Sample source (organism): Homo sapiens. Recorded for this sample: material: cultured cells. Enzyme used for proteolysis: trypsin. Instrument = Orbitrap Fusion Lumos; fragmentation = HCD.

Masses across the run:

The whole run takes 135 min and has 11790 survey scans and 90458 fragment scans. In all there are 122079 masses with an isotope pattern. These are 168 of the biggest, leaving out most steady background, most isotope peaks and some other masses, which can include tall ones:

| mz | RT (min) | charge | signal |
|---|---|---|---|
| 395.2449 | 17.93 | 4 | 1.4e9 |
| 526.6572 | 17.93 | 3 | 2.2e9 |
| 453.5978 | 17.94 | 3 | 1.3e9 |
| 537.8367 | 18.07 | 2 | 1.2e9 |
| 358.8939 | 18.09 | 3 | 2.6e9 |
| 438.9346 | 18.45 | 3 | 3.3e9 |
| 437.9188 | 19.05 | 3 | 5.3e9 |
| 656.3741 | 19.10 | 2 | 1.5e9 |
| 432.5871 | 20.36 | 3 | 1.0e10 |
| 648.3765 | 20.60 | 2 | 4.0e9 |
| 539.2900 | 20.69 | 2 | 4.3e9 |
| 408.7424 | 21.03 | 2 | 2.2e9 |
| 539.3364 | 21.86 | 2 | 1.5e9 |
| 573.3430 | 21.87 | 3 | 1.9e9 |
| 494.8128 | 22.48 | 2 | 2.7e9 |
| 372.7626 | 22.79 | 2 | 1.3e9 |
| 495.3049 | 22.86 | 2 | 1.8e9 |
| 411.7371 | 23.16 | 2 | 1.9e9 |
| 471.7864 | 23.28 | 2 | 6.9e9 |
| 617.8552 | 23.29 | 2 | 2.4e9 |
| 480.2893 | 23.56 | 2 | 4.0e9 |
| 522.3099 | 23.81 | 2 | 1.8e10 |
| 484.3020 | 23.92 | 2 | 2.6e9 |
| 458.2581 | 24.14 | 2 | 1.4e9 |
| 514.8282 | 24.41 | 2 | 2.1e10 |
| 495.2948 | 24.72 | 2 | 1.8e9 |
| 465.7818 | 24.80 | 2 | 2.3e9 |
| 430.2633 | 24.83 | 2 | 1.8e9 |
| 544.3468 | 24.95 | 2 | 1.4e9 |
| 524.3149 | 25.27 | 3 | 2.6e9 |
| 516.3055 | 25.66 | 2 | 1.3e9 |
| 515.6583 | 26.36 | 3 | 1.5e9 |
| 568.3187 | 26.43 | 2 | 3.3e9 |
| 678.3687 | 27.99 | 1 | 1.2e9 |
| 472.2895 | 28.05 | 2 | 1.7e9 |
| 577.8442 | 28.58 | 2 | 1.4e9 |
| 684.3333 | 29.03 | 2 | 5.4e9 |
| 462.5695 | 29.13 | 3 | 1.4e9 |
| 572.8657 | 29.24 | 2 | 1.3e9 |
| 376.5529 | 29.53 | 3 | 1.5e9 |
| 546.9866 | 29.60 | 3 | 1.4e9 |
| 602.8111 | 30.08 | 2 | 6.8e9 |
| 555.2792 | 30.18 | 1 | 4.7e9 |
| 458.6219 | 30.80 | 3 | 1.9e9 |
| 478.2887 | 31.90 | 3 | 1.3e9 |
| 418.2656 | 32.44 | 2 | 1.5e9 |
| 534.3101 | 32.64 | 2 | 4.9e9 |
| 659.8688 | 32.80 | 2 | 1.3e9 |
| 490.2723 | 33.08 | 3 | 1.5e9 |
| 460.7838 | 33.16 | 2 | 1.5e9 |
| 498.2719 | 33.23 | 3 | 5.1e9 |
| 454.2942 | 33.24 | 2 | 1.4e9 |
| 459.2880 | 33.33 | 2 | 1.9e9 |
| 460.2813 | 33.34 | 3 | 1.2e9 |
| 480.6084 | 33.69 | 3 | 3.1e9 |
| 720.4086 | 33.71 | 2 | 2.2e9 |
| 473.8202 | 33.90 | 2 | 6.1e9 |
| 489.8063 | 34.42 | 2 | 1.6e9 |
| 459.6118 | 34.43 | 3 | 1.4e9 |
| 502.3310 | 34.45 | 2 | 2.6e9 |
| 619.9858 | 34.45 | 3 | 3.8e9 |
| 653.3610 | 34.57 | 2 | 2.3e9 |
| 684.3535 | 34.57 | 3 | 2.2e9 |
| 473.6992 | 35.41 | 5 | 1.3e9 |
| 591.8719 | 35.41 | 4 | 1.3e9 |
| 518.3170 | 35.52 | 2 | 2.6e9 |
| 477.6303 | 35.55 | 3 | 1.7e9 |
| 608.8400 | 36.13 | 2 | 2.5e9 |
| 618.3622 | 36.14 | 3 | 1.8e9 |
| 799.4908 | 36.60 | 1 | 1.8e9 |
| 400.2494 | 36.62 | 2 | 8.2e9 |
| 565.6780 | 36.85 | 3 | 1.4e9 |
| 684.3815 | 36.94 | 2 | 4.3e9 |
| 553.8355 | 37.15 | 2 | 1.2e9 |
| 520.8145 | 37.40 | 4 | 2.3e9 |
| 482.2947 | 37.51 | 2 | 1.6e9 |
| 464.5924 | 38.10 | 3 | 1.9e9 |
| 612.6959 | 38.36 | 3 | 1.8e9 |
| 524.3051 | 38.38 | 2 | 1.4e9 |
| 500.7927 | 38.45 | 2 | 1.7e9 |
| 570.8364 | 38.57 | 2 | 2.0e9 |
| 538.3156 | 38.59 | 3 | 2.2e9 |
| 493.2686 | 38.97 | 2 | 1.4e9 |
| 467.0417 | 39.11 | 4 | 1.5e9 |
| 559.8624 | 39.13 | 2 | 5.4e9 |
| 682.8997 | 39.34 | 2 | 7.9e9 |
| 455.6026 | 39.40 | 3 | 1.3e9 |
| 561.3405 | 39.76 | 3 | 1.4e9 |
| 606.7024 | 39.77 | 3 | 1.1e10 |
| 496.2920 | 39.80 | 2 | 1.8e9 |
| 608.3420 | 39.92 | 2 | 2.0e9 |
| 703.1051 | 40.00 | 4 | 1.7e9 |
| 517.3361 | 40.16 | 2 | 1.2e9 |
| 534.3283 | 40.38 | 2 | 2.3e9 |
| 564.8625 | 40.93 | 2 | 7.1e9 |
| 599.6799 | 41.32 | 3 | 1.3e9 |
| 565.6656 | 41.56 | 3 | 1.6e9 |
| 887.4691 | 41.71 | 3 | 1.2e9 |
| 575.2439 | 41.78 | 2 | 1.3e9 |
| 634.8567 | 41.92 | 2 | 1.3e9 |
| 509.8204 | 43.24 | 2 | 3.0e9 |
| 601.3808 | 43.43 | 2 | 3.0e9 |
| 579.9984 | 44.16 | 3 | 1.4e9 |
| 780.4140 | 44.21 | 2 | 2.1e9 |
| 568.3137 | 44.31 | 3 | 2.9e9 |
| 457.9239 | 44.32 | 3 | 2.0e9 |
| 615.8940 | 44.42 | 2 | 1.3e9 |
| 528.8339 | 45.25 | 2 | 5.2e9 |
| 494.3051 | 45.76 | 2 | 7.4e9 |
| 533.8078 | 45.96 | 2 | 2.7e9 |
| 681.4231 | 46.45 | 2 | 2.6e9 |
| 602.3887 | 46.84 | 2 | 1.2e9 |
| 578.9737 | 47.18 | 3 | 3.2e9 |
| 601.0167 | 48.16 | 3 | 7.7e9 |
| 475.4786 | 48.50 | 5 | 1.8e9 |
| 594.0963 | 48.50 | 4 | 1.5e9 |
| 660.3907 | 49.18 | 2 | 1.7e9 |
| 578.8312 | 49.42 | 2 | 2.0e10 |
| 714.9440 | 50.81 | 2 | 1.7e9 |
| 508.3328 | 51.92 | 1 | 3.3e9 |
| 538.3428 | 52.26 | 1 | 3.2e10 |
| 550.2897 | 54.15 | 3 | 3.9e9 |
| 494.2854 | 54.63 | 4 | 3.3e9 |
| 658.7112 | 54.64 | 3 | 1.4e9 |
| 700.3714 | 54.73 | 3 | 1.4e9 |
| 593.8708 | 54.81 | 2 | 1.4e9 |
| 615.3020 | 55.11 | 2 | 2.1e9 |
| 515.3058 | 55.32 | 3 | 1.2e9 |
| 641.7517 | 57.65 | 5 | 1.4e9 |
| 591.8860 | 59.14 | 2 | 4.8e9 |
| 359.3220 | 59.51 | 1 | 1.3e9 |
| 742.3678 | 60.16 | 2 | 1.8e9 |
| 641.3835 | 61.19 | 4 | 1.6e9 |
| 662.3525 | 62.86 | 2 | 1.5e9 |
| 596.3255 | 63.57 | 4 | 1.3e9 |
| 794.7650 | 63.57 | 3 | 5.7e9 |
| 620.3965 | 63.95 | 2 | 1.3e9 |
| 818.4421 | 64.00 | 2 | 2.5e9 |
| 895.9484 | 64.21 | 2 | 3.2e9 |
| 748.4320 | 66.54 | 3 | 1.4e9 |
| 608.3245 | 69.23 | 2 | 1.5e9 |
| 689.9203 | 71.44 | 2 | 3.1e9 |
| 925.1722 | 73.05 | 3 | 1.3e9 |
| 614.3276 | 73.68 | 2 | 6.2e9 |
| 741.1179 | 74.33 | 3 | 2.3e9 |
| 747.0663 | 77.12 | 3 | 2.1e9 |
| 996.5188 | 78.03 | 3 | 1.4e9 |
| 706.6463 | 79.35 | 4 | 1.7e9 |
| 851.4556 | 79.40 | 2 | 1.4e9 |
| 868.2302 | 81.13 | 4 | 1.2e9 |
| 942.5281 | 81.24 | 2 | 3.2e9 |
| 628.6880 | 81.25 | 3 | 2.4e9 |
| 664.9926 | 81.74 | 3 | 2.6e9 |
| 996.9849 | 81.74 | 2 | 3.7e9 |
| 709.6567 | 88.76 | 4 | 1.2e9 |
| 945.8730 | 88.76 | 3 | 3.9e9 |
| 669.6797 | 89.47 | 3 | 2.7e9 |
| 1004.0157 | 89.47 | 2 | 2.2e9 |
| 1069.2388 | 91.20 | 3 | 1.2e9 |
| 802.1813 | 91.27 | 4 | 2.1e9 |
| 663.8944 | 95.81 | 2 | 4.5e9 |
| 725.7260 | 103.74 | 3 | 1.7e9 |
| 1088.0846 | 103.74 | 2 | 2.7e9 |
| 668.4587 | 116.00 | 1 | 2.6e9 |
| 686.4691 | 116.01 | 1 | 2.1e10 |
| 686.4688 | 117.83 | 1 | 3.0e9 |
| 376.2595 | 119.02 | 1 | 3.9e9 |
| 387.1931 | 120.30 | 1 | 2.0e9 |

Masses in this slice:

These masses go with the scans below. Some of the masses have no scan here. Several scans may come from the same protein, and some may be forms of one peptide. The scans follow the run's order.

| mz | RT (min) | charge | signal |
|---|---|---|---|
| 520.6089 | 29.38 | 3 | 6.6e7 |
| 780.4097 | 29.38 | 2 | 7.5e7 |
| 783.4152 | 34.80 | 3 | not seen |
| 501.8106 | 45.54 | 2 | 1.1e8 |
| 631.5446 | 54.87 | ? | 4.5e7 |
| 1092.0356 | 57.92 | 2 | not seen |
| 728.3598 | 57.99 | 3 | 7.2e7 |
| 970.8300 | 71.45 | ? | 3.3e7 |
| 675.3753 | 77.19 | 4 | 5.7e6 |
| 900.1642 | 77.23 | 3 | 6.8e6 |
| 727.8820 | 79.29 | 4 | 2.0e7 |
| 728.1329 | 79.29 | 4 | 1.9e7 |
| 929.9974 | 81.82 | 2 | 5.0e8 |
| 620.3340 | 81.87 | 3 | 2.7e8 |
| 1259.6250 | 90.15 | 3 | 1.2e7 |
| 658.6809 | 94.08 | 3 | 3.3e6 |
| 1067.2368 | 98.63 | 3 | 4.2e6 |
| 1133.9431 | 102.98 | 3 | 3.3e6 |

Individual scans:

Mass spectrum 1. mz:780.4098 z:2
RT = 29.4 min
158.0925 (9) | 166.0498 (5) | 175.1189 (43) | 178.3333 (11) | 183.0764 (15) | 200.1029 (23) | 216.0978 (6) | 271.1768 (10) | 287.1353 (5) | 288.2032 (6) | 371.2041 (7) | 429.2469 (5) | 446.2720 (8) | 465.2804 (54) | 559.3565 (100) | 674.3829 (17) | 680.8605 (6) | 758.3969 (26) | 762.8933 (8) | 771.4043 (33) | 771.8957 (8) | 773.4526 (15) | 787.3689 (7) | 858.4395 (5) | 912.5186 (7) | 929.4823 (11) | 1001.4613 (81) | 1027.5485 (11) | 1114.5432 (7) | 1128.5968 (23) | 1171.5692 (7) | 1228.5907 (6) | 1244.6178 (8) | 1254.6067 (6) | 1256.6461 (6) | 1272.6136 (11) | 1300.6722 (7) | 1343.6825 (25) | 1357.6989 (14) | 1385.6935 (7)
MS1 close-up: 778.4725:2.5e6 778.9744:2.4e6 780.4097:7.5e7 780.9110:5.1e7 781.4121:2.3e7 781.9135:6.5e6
Assignments: 175.1189 is y(1) +R | 288.2032 is y(2) +L | 446.2720 is y(4) +GT | 559.3565 is y(5) +L | 674.3829 is y(6) +D | 773.4526 is y(7) +V | 465.2804 is y(8)(2+) +R | 680.8605 is y(12)(2+) | 200.1029 is b(2) +AQ | 287.1353 is b(3) +S | 787.3689 is b(7) | 1001.4613 is b(9) +VD | 1114.5432 is b(10) +L | 1171.5692 is b(11) +G | 1272.6136 is b(12) +T | 1385.6935 is b(13) +L | 158.0925 is y(1)-NH3 | 271.1768 is y(2)-NH3 | 429.2469 is y(4)-NH3 | 912.5186 is y(8)-NH3 | 1027.5485 is y(9)-NH3 | 1128.5968 is y(10)-NH3 | 1343.6825 is y(12)-NH3 | 183.0764 is b(2)-NH3 | 1254.6067 is b(12)-H2O | 1244.6178 is a(12) | 1357.6989 is a(13) | 771.4043 is prec-H2O(2+) | 771.8957 is prec-NH3(2+) | 216.0978 is int(QS) | 371.2041 is int(DRV)
Top hit: AQSQTDRVDLGTLR (very high)

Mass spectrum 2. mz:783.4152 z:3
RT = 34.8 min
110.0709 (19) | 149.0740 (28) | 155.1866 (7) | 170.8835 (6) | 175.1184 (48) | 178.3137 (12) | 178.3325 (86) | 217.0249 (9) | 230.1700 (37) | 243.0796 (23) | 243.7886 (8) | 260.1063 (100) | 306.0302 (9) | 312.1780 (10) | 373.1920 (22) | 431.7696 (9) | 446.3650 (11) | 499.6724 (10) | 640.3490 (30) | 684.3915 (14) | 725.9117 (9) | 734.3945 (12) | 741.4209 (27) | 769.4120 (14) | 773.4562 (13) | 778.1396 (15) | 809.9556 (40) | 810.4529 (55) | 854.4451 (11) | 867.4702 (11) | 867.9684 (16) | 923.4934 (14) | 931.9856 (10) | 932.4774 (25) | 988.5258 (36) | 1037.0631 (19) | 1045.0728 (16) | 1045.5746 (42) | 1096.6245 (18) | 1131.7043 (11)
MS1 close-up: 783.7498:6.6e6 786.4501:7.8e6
Assignments: none made
Top hit: no confident match

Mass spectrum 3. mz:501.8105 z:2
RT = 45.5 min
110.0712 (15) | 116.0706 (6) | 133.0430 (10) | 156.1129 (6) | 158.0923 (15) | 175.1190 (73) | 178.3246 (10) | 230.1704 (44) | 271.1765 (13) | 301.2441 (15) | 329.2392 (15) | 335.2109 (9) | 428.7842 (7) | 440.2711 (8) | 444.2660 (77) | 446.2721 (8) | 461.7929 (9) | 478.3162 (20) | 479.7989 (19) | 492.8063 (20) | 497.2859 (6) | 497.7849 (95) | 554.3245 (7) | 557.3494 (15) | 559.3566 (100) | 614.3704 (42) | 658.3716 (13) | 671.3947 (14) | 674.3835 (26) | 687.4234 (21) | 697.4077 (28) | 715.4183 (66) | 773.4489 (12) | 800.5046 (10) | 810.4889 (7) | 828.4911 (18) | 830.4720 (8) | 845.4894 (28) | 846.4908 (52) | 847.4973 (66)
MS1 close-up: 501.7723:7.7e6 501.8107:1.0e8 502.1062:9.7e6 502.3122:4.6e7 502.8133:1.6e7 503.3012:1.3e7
Against scan 1, the neutral mass is about 557.20 Da lighter. The peaks in common include scan 1's y(1), y(4), y(5) and y(6). Shifted by that mass: that scan's b(9) to 444.2660 (b(2) here), b(10) to 557.3494 (b(3) here), b(11) to 614.3704 (b(4) here), b(12) to 715.4183 (b(5) here).
Assignments: 175.1190 is y(1) +R | 446.2721 is y(4) +GTL | 559.3566 is y(5) +L | 674.3835 is y(6) +D | 329.2392 is b(1) +[+229.1629]-V | 444.2660 is b(2) +D | 557.3494 is b(3) +L | 614.3704 is b(4) +G | 715.4183 is b(5) +T | 158.0923 is y(1)-NH3 | 271.1765 is y(2)-NH3 | 697.4077 is b(5)-H2O | 810.4889 is b(6)-H2O | 301.2441 is a(1) | 687.4234 is a(5) | 492.8063 is prec-H2O(2+) | 230.1704 is cleaved tag
Top hit: [+229.1629]-VDLGTLR (very high)

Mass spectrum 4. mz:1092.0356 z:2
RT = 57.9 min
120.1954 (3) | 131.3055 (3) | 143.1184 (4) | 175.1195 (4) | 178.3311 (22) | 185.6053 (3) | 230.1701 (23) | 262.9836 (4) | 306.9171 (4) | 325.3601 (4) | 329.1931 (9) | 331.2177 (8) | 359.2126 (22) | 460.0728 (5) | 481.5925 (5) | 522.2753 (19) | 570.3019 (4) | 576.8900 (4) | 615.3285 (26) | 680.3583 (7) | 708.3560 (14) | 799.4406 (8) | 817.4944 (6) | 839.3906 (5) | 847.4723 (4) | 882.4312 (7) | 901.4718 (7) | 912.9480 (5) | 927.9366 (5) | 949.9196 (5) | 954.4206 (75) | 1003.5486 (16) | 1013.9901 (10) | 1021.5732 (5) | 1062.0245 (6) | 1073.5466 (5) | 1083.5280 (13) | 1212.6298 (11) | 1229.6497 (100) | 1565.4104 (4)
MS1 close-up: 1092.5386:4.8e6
Assignments: 175.1195 is y(1) +R | 329.1931 is y(3) +PG | 817.4944 is y(5) +MK[+229.1629] | 1003.5486 is y(7) +GE | 1229.6497 is y(9) +PE | 615.3285 is y(9)(2+) | 359.2126 is b(1) +[+229.1629]-E | 522.2753 is b(2) +Y | 708.3560 is b(3) +W | 839.3906 is b(4) +M | 954.4206 is b(5) +D | 927.9366 is b(11)(2+) | 1212.6298 is y(9)-NH3 | 331.2177 is a(1) | 680.3583 is a(3) | 1083.5280 is prec-NH3(2+) | 230.1701 is cleaved tag
Top hit: [+229.1629]-EYWMDPEGEMK[+229.1629]PGR (very high)

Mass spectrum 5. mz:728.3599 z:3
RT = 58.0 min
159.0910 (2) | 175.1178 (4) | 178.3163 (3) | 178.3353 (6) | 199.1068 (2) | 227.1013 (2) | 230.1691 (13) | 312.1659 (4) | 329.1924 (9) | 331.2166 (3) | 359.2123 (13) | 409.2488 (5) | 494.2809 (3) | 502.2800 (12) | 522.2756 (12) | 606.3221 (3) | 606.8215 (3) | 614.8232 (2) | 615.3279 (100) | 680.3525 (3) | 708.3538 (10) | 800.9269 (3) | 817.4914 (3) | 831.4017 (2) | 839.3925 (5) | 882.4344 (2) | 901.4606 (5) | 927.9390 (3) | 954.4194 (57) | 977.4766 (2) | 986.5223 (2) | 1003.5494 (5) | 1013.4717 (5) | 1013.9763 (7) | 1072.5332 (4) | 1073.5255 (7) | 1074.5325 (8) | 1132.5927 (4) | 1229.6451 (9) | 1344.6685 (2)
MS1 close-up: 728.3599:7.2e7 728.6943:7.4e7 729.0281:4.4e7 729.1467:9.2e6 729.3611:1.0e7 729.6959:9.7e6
The same neutral mass as scan 4, in a different charge state and at about the same time. Recurring here: that scan's b(5), b(11)(2+), y(1), y(3), y(5), y(7), y(9) and y(9)(2+).
Assignments: 175.1178 is y(1) +R | 329.1924 is y(3) +PG | 817.4914 is y(5) +MK[+229.1629] | 409.2488 is y(5)(2+) | 1003.5494 is y(7) +GE | 502.2800 is y(7)(2+) | 1132.5927 is y(8) +E | 1229.6451 is y(9) +P | 615.3279 is y(9)(2+) | 1344.6685 is y(10) +D | 831.4017 is y(12)(2+) +WM | 359.2123 is b(1) +[+229.1629]-E | 522.2756 is b(2) +Y | 708.3538 is b(3) +W | 839.3925 is b(4) +M | 954.4194 is b(5) +D | 927.9390 is b(11)(2+) | 312.1659 is y(3)-NH3 | 986.5223 is y(7)-NH3 | 606.3221 is y(9)-H2O(2+) | 606.8215 is y(9)-NH3(2+) | 331.2166 is a(1) | 494.2809 is a(2) | 680.3525 is a(3) | 199.1068 is int(PE-CO) | 227.1013 is int(PE) | 901.4606 is int(PEGEMK[+229.1629]) | 159.0910 is imm(W) | 230.1691 is cleaved tag
Top hit: [+229.1629]-EYWMDPEGEMK[+229.1629]PGR (very high)

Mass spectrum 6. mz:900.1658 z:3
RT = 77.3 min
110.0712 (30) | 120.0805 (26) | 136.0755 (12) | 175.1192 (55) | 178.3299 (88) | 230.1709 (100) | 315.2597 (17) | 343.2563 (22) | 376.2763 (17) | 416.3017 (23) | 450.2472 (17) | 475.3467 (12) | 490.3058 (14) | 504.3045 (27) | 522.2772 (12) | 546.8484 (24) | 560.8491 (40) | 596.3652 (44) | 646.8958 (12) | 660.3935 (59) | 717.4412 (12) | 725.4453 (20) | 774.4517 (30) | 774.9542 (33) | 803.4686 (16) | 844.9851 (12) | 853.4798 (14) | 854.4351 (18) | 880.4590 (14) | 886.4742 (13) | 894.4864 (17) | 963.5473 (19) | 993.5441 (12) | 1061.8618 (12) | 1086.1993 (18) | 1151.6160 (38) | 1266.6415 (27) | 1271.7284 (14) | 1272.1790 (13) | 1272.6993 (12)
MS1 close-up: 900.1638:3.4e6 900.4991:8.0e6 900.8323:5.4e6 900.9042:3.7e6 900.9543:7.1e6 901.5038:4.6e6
Assignments: 175.1192 is y(1) +R | 450.2472 is y(3) +FQ | 880.4590 is y(7) | 993.5441 is y(8) +L | 1151.6160 is y(10) +GT | 1266.6415 is y(11) +D | 522.2772 is b(2) +[+229.1629]-YE | 504.3045 is b(4)(2+) +K[+229.1629]Q | 560.8491 is b(5)(2+) +L | 596.3652 is b(6)(2+) +A | 660.3935 is b(7)(2+) +Q | 774.4517 is b(9)(2+) +ID | 853.4798 is b(11)(2+) +GT | 120.0805 is imm(F) | 136.0755 is imm(Y) | 230.1709 is cleaved tag | 774.9542 is b(9)(2+) M+1
Top hit: [+229.1629]-YEK[+229.1629]QLAQIDGTLSTIEFQR (very high)

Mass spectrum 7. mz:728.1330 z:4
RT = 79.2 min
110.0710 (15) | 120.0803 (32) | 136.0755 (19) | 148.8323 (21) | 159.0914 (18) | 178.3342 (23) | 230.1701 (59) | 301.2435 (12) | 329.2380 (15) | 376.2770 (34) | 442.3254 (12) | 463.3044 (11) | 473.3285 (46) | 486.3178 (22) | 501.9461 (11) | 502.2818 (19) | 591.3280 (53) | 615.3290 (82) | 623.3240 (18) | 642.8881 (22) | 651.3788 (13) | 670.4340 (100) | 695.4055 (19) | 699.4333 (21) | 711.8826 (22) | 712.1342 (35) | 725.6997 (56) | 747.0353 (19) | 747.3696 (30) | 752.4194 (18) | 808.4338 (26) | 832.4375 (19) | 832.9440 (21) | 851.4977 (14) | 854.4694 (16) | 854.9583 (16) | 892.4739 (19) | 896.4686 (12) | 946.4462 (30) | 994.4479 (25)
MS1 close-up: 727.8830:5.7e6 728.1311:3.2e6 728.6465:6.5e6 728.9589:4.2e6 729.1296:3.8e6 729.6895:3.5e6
Assignments: 502.2818 is y(7)(2+) | 615.3290 is y(9)(2+) +PE | 747.0353 is y(16)(3+) | 329.2380 is b(1) +[+229.1629]-V | 442.3254 is b(2) +L | 670.4340 is b(4) +ID | 301.2435 is a(1) | 711.8826 is prec-CH4SO(4+) | 136.0755 is imm(Y) | 159.0914 is imm(W) | 230.1701 is cleaved tag | 712.1342 is prec-CH4SO(4+) M+1 | 747.3696 is y(16)(3+) M+1
Top hit: [+229.1629]-VLIDIREYWM[+15.9949]DPEGEMK[+229.1629]PGR selected as M+1 (low); else [+229.1629]-VLIDIREYWMDPEGEM[+15.9949]K[+229.1629]PGR selected as M+1 (very low)
These differ only in where the modification sits.

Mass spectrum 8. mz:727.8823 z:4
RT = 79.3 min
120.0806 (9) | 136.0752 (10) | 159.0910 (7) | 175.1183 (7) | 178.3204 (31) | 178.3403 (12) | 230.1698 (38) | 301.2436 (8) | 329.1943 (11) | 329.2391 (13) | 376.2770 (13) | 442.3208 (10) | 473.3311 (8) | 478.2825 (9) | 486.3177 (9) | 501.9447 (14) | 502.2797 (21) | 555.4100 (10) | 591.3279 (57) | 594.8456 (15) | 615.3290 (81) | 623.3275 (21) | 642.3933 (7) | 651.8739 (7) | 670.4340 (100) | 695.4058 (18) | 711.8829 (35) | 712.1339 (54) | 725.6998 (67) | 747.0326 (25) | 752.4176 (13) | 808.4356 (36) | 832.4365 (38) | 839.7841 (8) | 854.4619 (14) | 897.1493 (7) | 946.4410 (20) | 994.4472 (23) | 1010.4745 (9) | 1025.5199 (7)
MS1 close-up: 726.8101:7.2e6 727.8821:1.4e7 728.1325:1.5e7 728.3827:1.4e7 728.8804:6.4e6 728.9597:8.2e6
Assignments: 175.1183 is y(1) +R | 329.1943 is y(3) +PG | 502.2797 is y(7)(2+) | 615.3290 is y(9)(2+) +PE | 747.0326 is y(16)(3+) | 329.2391 is b(1) +[+229.1629]-V | 442.3208 is b(2) +L | 555.4100 is b(3) +I | 670.4340 is b(4) +D | 301.2436 is a(1) | 711.8829 is prec-CH4SO(4+) | 136.0752 is imm(Y) | 159.0910 is imm(W) | 230.1698 is cleaved tag | 712.1339 is prec-CH4SO(4+) M+1
Top hit: [+229.1629]-VLIDIREYWM[+15.9949]DPEGEMK[+229.1629]PGR (low); else [+229.1629]-VLIDIREYWMDPEGEM[+15.9949]K[+229.1629]PGR (low)
These differ only in where the modification sits.

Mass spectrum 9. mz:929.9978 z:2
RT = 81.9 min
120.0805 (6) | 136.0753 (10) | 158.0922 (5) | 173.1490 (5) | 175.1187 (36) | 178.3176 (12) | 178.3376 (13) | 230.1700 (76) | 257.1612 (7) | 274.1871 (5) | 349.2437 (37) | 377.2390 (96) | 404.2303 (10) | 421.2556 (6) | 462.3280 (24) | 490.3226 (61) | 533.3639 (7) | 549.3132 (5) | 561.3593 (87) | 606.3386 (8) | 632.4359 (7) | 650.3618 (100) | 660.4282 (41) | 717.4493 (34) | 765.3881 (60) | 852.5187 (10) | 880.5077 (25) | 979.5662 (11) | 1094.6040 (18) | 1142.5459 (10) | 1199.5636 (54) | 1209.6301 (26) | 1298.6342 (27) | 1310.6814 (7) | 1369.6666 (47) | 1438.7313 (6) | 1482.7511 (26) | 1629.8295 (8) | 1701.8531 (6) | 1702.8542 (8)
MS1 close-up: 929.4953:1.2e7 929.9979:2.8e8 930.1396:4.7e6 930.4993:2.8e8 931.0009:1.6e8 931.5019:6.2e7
Assignments: 175.1187 is y(1) +R | 274.1871 is y(2) +V | 421.2556 is y(3) +F | 549.3132 is y(4) +Q | 650.3618 is y(5) +T | 765.3881 is y(6) +D | 1142.5459 is y(9) +YVD | 1199.5636 is y(10) +G | 1298.6342 is y(11) +V | 1369.6666 is y(12) +A | 1482.7511 is y(13) +I | 377.2390 is b(1) +[+229.1629]-F | 490.3226 is b(2) +I | 561.3593 is b(3) +A | 660.4282 is b(4) +V | 717.4493 is b(5) +G | 880.5077 is b(6) +Y | 1094.6040 is b(8) +VD | 1209.6301 is b(9) +D | 1310.6814 is b(10) +T | 1438.7313 is b(11) +Q | 158.0922 is y(1)-NH3 | 257.1612 is y(2)-NH3 | 404.2303 is y(3)-NH3 | 349.2437 is a(1) | 462.3280 is a(2) | 533.3639 is a(3) | 632.4359 is a(4) | 852.5187 is a(6) | 120.0805 is imm(F) | 136.0753 is imm(Y) | 230.1700 is cleaved tag
Top hit: [+229.1629]-FIAVGYVDDTQFVR (very high)

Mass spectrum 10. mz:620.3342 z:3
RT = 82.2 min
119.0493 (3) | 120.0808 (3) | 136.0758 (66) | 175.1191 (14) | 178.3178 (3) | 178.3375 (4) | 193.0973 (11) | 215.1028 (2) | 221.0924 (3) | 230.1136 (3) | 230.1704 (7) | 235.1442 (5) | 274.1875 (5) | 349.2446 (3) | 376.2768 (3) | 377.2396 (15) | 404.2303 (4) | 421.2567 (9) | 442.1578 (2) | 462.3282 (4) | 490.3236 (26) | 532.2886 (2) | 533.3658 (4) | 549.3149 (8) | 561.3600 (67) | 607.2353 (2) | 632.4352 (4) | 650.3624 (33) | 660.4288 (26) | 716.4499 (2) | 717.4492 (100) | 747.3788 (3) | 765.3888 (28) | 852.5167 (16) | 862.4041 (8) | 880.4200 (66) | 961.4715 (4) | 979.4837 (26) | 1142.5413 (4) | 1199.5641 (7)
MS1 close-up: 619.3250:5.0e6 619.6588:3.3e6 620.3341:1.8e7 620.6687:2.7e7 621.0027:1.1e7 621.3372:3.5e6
The same neutral mass as scan 9, at another charge and at about the same time. The peaks in common include that scan's y(1), y(2), y(3), y(4), y(5), y(6), y(9) and y(10).
Assignments: 175.1191 is y(1) +R | 274.1875 is y(2) +V | 421.2567 is y(3) +F | 549.3149 is y(4) +Q | 650.3624 is y(5) +T | 765.3888 is y(6) +D | 880.4200 is y(7) +D | 979.4837 is y(8) +V | 1142.5413 is y(9) +Y | 1199.5641 is y(10) +G | 377.2396 is b(1) +[+229.1629]-F | 490.3236 is b(2) +I | 561.3600 is b(3) +A | 660.4288 is b(4) +V | 717.4492 is b(5) +G | 404.2303 is y(3)-NH3 | 532.2886 is y(4)-NH3 | 747.3788 is y(6)-H2O | 862.4041 is y(7)-H2O | 961.4715 is y(8)-H2O | 349.2446 is a(1) | 462.3282 is a(2) | 533.3658 is a(3) | 632.4352 is a(4) | 193.0973 is int(GY-CO) | 215.1028 is int(VD) | 221.0924 is int(GY) | 230.1136 is int(TQ) | 120.0808 is imm(F) | 136.0758 is imm(Y) | 230.1704 is cleaved tag
Top hit: [+229.1629]-FIAVGYVDDTQFVR (very high)

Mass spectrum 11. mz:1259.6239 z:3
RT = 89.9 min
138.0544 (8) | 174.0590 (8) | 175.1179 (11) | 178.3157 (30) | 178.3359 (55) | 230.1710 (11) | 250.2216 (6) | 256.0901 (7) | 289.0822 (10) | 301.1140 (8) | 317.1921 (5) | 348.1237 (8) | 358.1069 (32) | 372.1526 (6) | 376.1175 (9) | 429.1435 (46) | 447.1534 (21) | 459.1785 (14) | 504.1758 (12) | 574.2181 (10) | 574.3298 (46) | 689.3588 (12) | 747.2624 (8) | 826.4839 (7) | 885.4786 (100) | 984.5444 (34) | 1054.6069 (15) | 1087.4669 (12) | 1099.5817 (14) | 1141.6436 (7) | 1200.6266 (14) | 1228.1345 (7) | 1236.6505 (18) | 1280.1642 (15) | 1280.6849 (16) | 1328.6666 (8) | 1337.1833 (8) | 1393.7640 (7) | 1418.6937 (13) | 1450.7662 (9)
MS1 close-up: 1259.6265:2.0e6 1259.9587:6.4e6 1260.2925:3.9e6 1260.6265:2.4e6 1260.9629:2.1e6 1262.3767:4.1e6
Assignments: none made
Top hit: unassigned

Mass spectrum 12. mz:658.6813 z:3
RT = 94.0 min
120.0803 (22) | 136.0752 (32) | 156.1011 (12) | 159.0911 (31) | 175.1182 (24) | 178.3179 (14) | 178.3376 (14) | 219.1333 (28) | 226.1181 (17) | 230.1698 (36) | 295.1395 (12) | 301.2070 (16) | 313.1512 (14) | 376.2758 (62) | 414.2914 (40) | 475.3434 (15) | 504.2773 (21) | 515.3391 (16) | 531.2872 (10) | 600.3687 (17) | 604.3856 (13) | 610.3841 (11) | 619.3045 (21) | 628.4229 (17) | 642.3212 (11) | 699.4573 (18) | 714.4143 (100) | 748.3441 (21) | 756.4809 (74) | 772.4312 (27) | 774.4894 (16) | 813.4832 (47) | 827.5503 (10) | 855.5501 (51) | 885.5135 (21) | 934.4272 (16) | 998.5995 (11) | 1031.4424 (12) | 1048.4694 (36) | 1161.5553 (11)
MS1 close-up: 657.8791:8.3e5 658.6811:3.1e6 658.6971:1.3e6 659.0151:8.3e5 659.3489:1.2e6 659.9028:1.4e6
Assignments: 175.1182 is y(1) +R | 504.2773 is y(4) +VTE | 619.3045 is y(5) +N[+0.9840] | 748.3441 is y(6) +E | 934.4272 is y(7) +W | 1048.4694 is y(8) +N | 1161.5553 is y(9) +I | 301.2070 is b(1) +[+229.1629]-A | 414.2914 is b(2) +I | 600.3687 is b(3) +W | 714.4143 is b(4) +N | 813.4832 is b(5) +V | 1031.4424 is y(8)-NH3 | 159.0911 is imm(W) | 230.1698 is cleaved tag
Top hit: [+229.1629]-AIWNVINWEN[+0.9840]VTER (very high)

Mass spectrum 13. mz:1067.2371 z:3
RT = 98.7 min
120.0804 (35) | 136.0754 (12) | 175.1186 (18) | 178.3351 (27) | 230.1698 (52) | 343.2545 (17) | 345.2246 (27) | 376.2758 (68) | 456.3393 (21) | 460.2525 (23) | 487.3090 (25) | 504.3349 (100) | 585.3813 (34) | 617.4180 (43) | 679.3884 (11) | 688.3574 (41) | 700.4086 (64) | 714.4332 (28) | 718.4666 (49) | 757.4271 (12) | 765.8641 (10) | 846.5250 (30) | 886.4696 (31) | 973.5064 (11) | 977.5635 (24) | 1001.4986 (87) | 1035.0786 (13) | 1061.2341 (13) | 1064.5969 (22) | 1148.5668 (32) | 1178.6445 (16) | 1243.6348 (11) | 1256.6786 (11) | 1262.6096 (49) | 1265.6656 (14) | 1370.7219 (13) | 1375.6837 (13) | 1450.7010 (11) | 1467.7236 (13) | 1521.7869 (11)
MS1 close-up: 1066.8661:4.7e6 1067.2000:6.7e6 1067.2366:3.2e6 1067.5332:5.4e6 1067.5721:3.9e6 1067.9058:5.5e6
Assignments: 175.1186 is y(1) +R | 345.2246 is y(3) +AV | 460.2525 is y(4) +D | 688.3574 is y(6) +ID | 973.5064 is y(15)(2+) | 1243.6348 is y(19)(2+) | 487.3090 is b(3) +[+229.1629]-GIS | 714.4332 is b(5) +LN | 1035.0786 is b(14)(2+) | 1256.6786 is b(18)(2+) | 1370.7219 is b(20)(2+) +ID | 1061.2341 is prec-H2O(3+) | 230.1698 is cleaved tag
Top hit: [+229.1629]-GISLNPEQWSQLK[+229.1629]EQISDIDDAVR (high)
Probable second peptide in the scan: [+229.1629]-LLEDGEDFNLGDALDSSNSMQTIQK[+229.1629] [z=3] - 376.2758 is y(1) | 456.3393 is b(2) | 504.3349 is y(2) | 585.3813 is b(3) | 617.4180 is y(3) | 700.4086 is b(4) | 718.4666 is y(4) | 757.4271 is b(5) | 846.5250 is y(5) | 886.4696 is b(6) | 977.5635 is y(6) | 1001.4986 is b(7) | 1064.5969 is y(7) | 1148.5668 is b(8) | 1178.6445 is y(8) | 1262.6096 is b(9) | 1265.6656 is y(9) | 1375.6837 is b(10) | 1467.7236 is y(11)

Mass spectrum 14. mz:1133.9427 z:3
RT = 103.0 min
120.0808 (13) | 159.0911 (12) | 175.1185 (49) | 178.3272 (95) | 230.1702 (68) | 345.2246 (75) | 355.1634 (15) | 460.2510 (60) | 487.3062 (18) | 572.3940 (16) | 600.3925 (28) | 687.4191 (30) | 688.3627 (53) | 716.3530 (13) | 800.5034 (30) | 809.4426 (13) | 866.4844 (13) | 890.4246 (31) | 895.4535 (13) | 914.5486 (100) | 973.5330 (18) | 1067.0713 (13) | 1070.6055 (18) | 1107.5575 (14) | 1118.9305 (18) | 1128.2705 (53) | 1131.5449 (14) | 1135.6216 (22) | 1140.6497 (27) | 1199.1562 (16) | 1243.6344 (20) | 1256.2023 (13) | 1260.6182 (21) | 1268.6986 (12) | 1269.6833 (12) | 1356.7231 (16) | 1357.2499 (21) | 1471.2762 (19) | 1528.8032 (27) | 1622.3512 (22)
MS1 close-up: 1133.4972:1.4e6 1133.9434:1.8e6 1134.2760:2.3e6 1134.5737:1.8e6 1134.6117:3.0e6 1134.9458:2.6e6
Against scan 13, this peptide measures about 200.12 Da heavier. Recurring here: scan 13's y(1), y(3), y(4), y(6) and y(19)(2+). Moved by the same mass, divided by the ion's charge: that scan's b(3) to 687.4191 (b(4) here), b(5) to 914.5486 (b(6) here), b(18)(2+) to 1356.7231 (b(19)(2+) here).
Assignments: 175.1185 is y(1) +R | 345.2246 is y(3) +AV | 460.2510 is y(4) +D | 688.3627 is y(6) +ID | 890.4246 is y(8) +SD | 1131.5449 is y(10) +QI | 1260.6182 is y(11) +E | 809.4426 is y(12)(2+) +K[+229.1629] | 973.5330 is y(15)(2+) +SQL | 1243.6344 is y(19)(2+) | 487.3062 is b(2) +[+229.1629]-K[+72.0211]G | 600.3925 is b(3) +I | 687.4191 is b(4) +S | 800.5034 is b(5) +L | 914.5486 is b(6) +N | 1140.6497 is b(8) +PE | 1268.6986 is b(9) +Q | 1070.6055 is b(14)(2+) | 1199.1562 is b(16)(2+) +EQ | 1356.7231 is b(19)(2+) +ISD | 572.3940 is a(3) | 1128.2705 is prec-NH3(3+) | 355.1634 is int(PEQ) | 159.0911 is imm(W) | 230.1702 is cleaved tag
Top hit: [+229.1629]-K[+72.0211]GISLNPEQWSQLK[+229.1629]EQISDIDDAVR (moderate)

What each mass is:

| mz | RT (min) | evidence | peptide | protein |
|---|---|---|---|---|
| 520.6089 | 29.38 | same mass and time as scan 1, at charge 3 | AQSQTDRVDLGTLR | HLA-A |
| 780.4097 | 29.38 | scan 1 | AQSQTDRVDLGTLR | HLA-A |
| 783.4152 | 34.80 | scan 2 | no label | - |
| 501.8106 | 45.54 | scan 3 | [+229.1629]-VDLGTLR | HLA-A |
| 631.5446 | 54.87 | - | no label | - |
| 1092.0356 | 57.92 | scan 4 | [+229.1629]-EYWMDPEGEMK[+229.1629]PGR | SUB1 |
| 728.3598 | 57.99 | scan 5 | [+229.1629]-EYWMDPEGEMK[+229.1629]PGR | SUB1 |
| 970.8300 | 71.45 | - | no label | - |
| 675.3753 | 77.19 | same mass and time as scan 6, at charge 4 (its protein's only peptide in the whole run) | [+229.1629]-YEK[+229.1629]QLAQIDGTLSTIEFQR | CHMP4B (rests on one peptide) |
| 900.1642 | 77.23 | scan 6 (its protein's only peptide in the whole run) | [+229.1629]-YEK[+229.1629]QLAQIDGTLSTIEFQR | CHMP4B (rests on one peptide) |
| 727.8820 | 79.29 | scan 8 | [+229.1629]-VLIDIREYWM[+15.9949]DPEGEMK[+229.1629]PGR (site uncertain) | SUB1 |
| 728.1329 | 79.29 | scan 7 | [+229.1629]-VLIDIREYWM[+15.9949]DPEGEMK[+229.1629]PGR selected as M+1 (only a guess) | SUB1, if the peptide is right |
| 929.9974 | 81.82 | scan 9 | [+229.1629]-FIAVGYVDDTQFVR | HLA-A |
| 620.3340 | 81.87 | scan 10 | [+229.1629]-FIAVGYVDDTQFVR | HLA-A |
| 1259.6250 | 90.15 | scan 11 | no label | - |
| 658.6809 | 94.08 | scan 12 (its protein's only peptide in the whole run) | [+229.1629]-AIWNVINWEN[+0.9840]VTER | SOD2 (rests on one peptide) |
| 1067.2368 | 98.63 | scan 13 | [+229.1629]-GISLNPEQWSQLK[+229.1629]EQISDIDDAVR | SUB1 |
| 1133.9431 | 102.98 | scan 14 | [+229.1629]-K[+72.0211]GISLNPEQWSQLK[+229.1629]EQISDIDDAVR (uncertain) | SUB1, if the peptide is right |

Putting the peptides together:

- Scans 1, 3, 9 and 10: 3 peptides of HLA class I histocompatibility antigen, A alpha chain (HLA-A, P04439). These scans cover residues 46-59 and 93-106 of its 365 residues.
- Scans 4, 5, 8 and 13: 3 peptides of Activated RNA polymerase II transcriptional coactivator p15 (SUB1, P53999). These scans cover residues 81-100 and 102-125 of its 127 residues. Scans 7 and 14 may belong here too.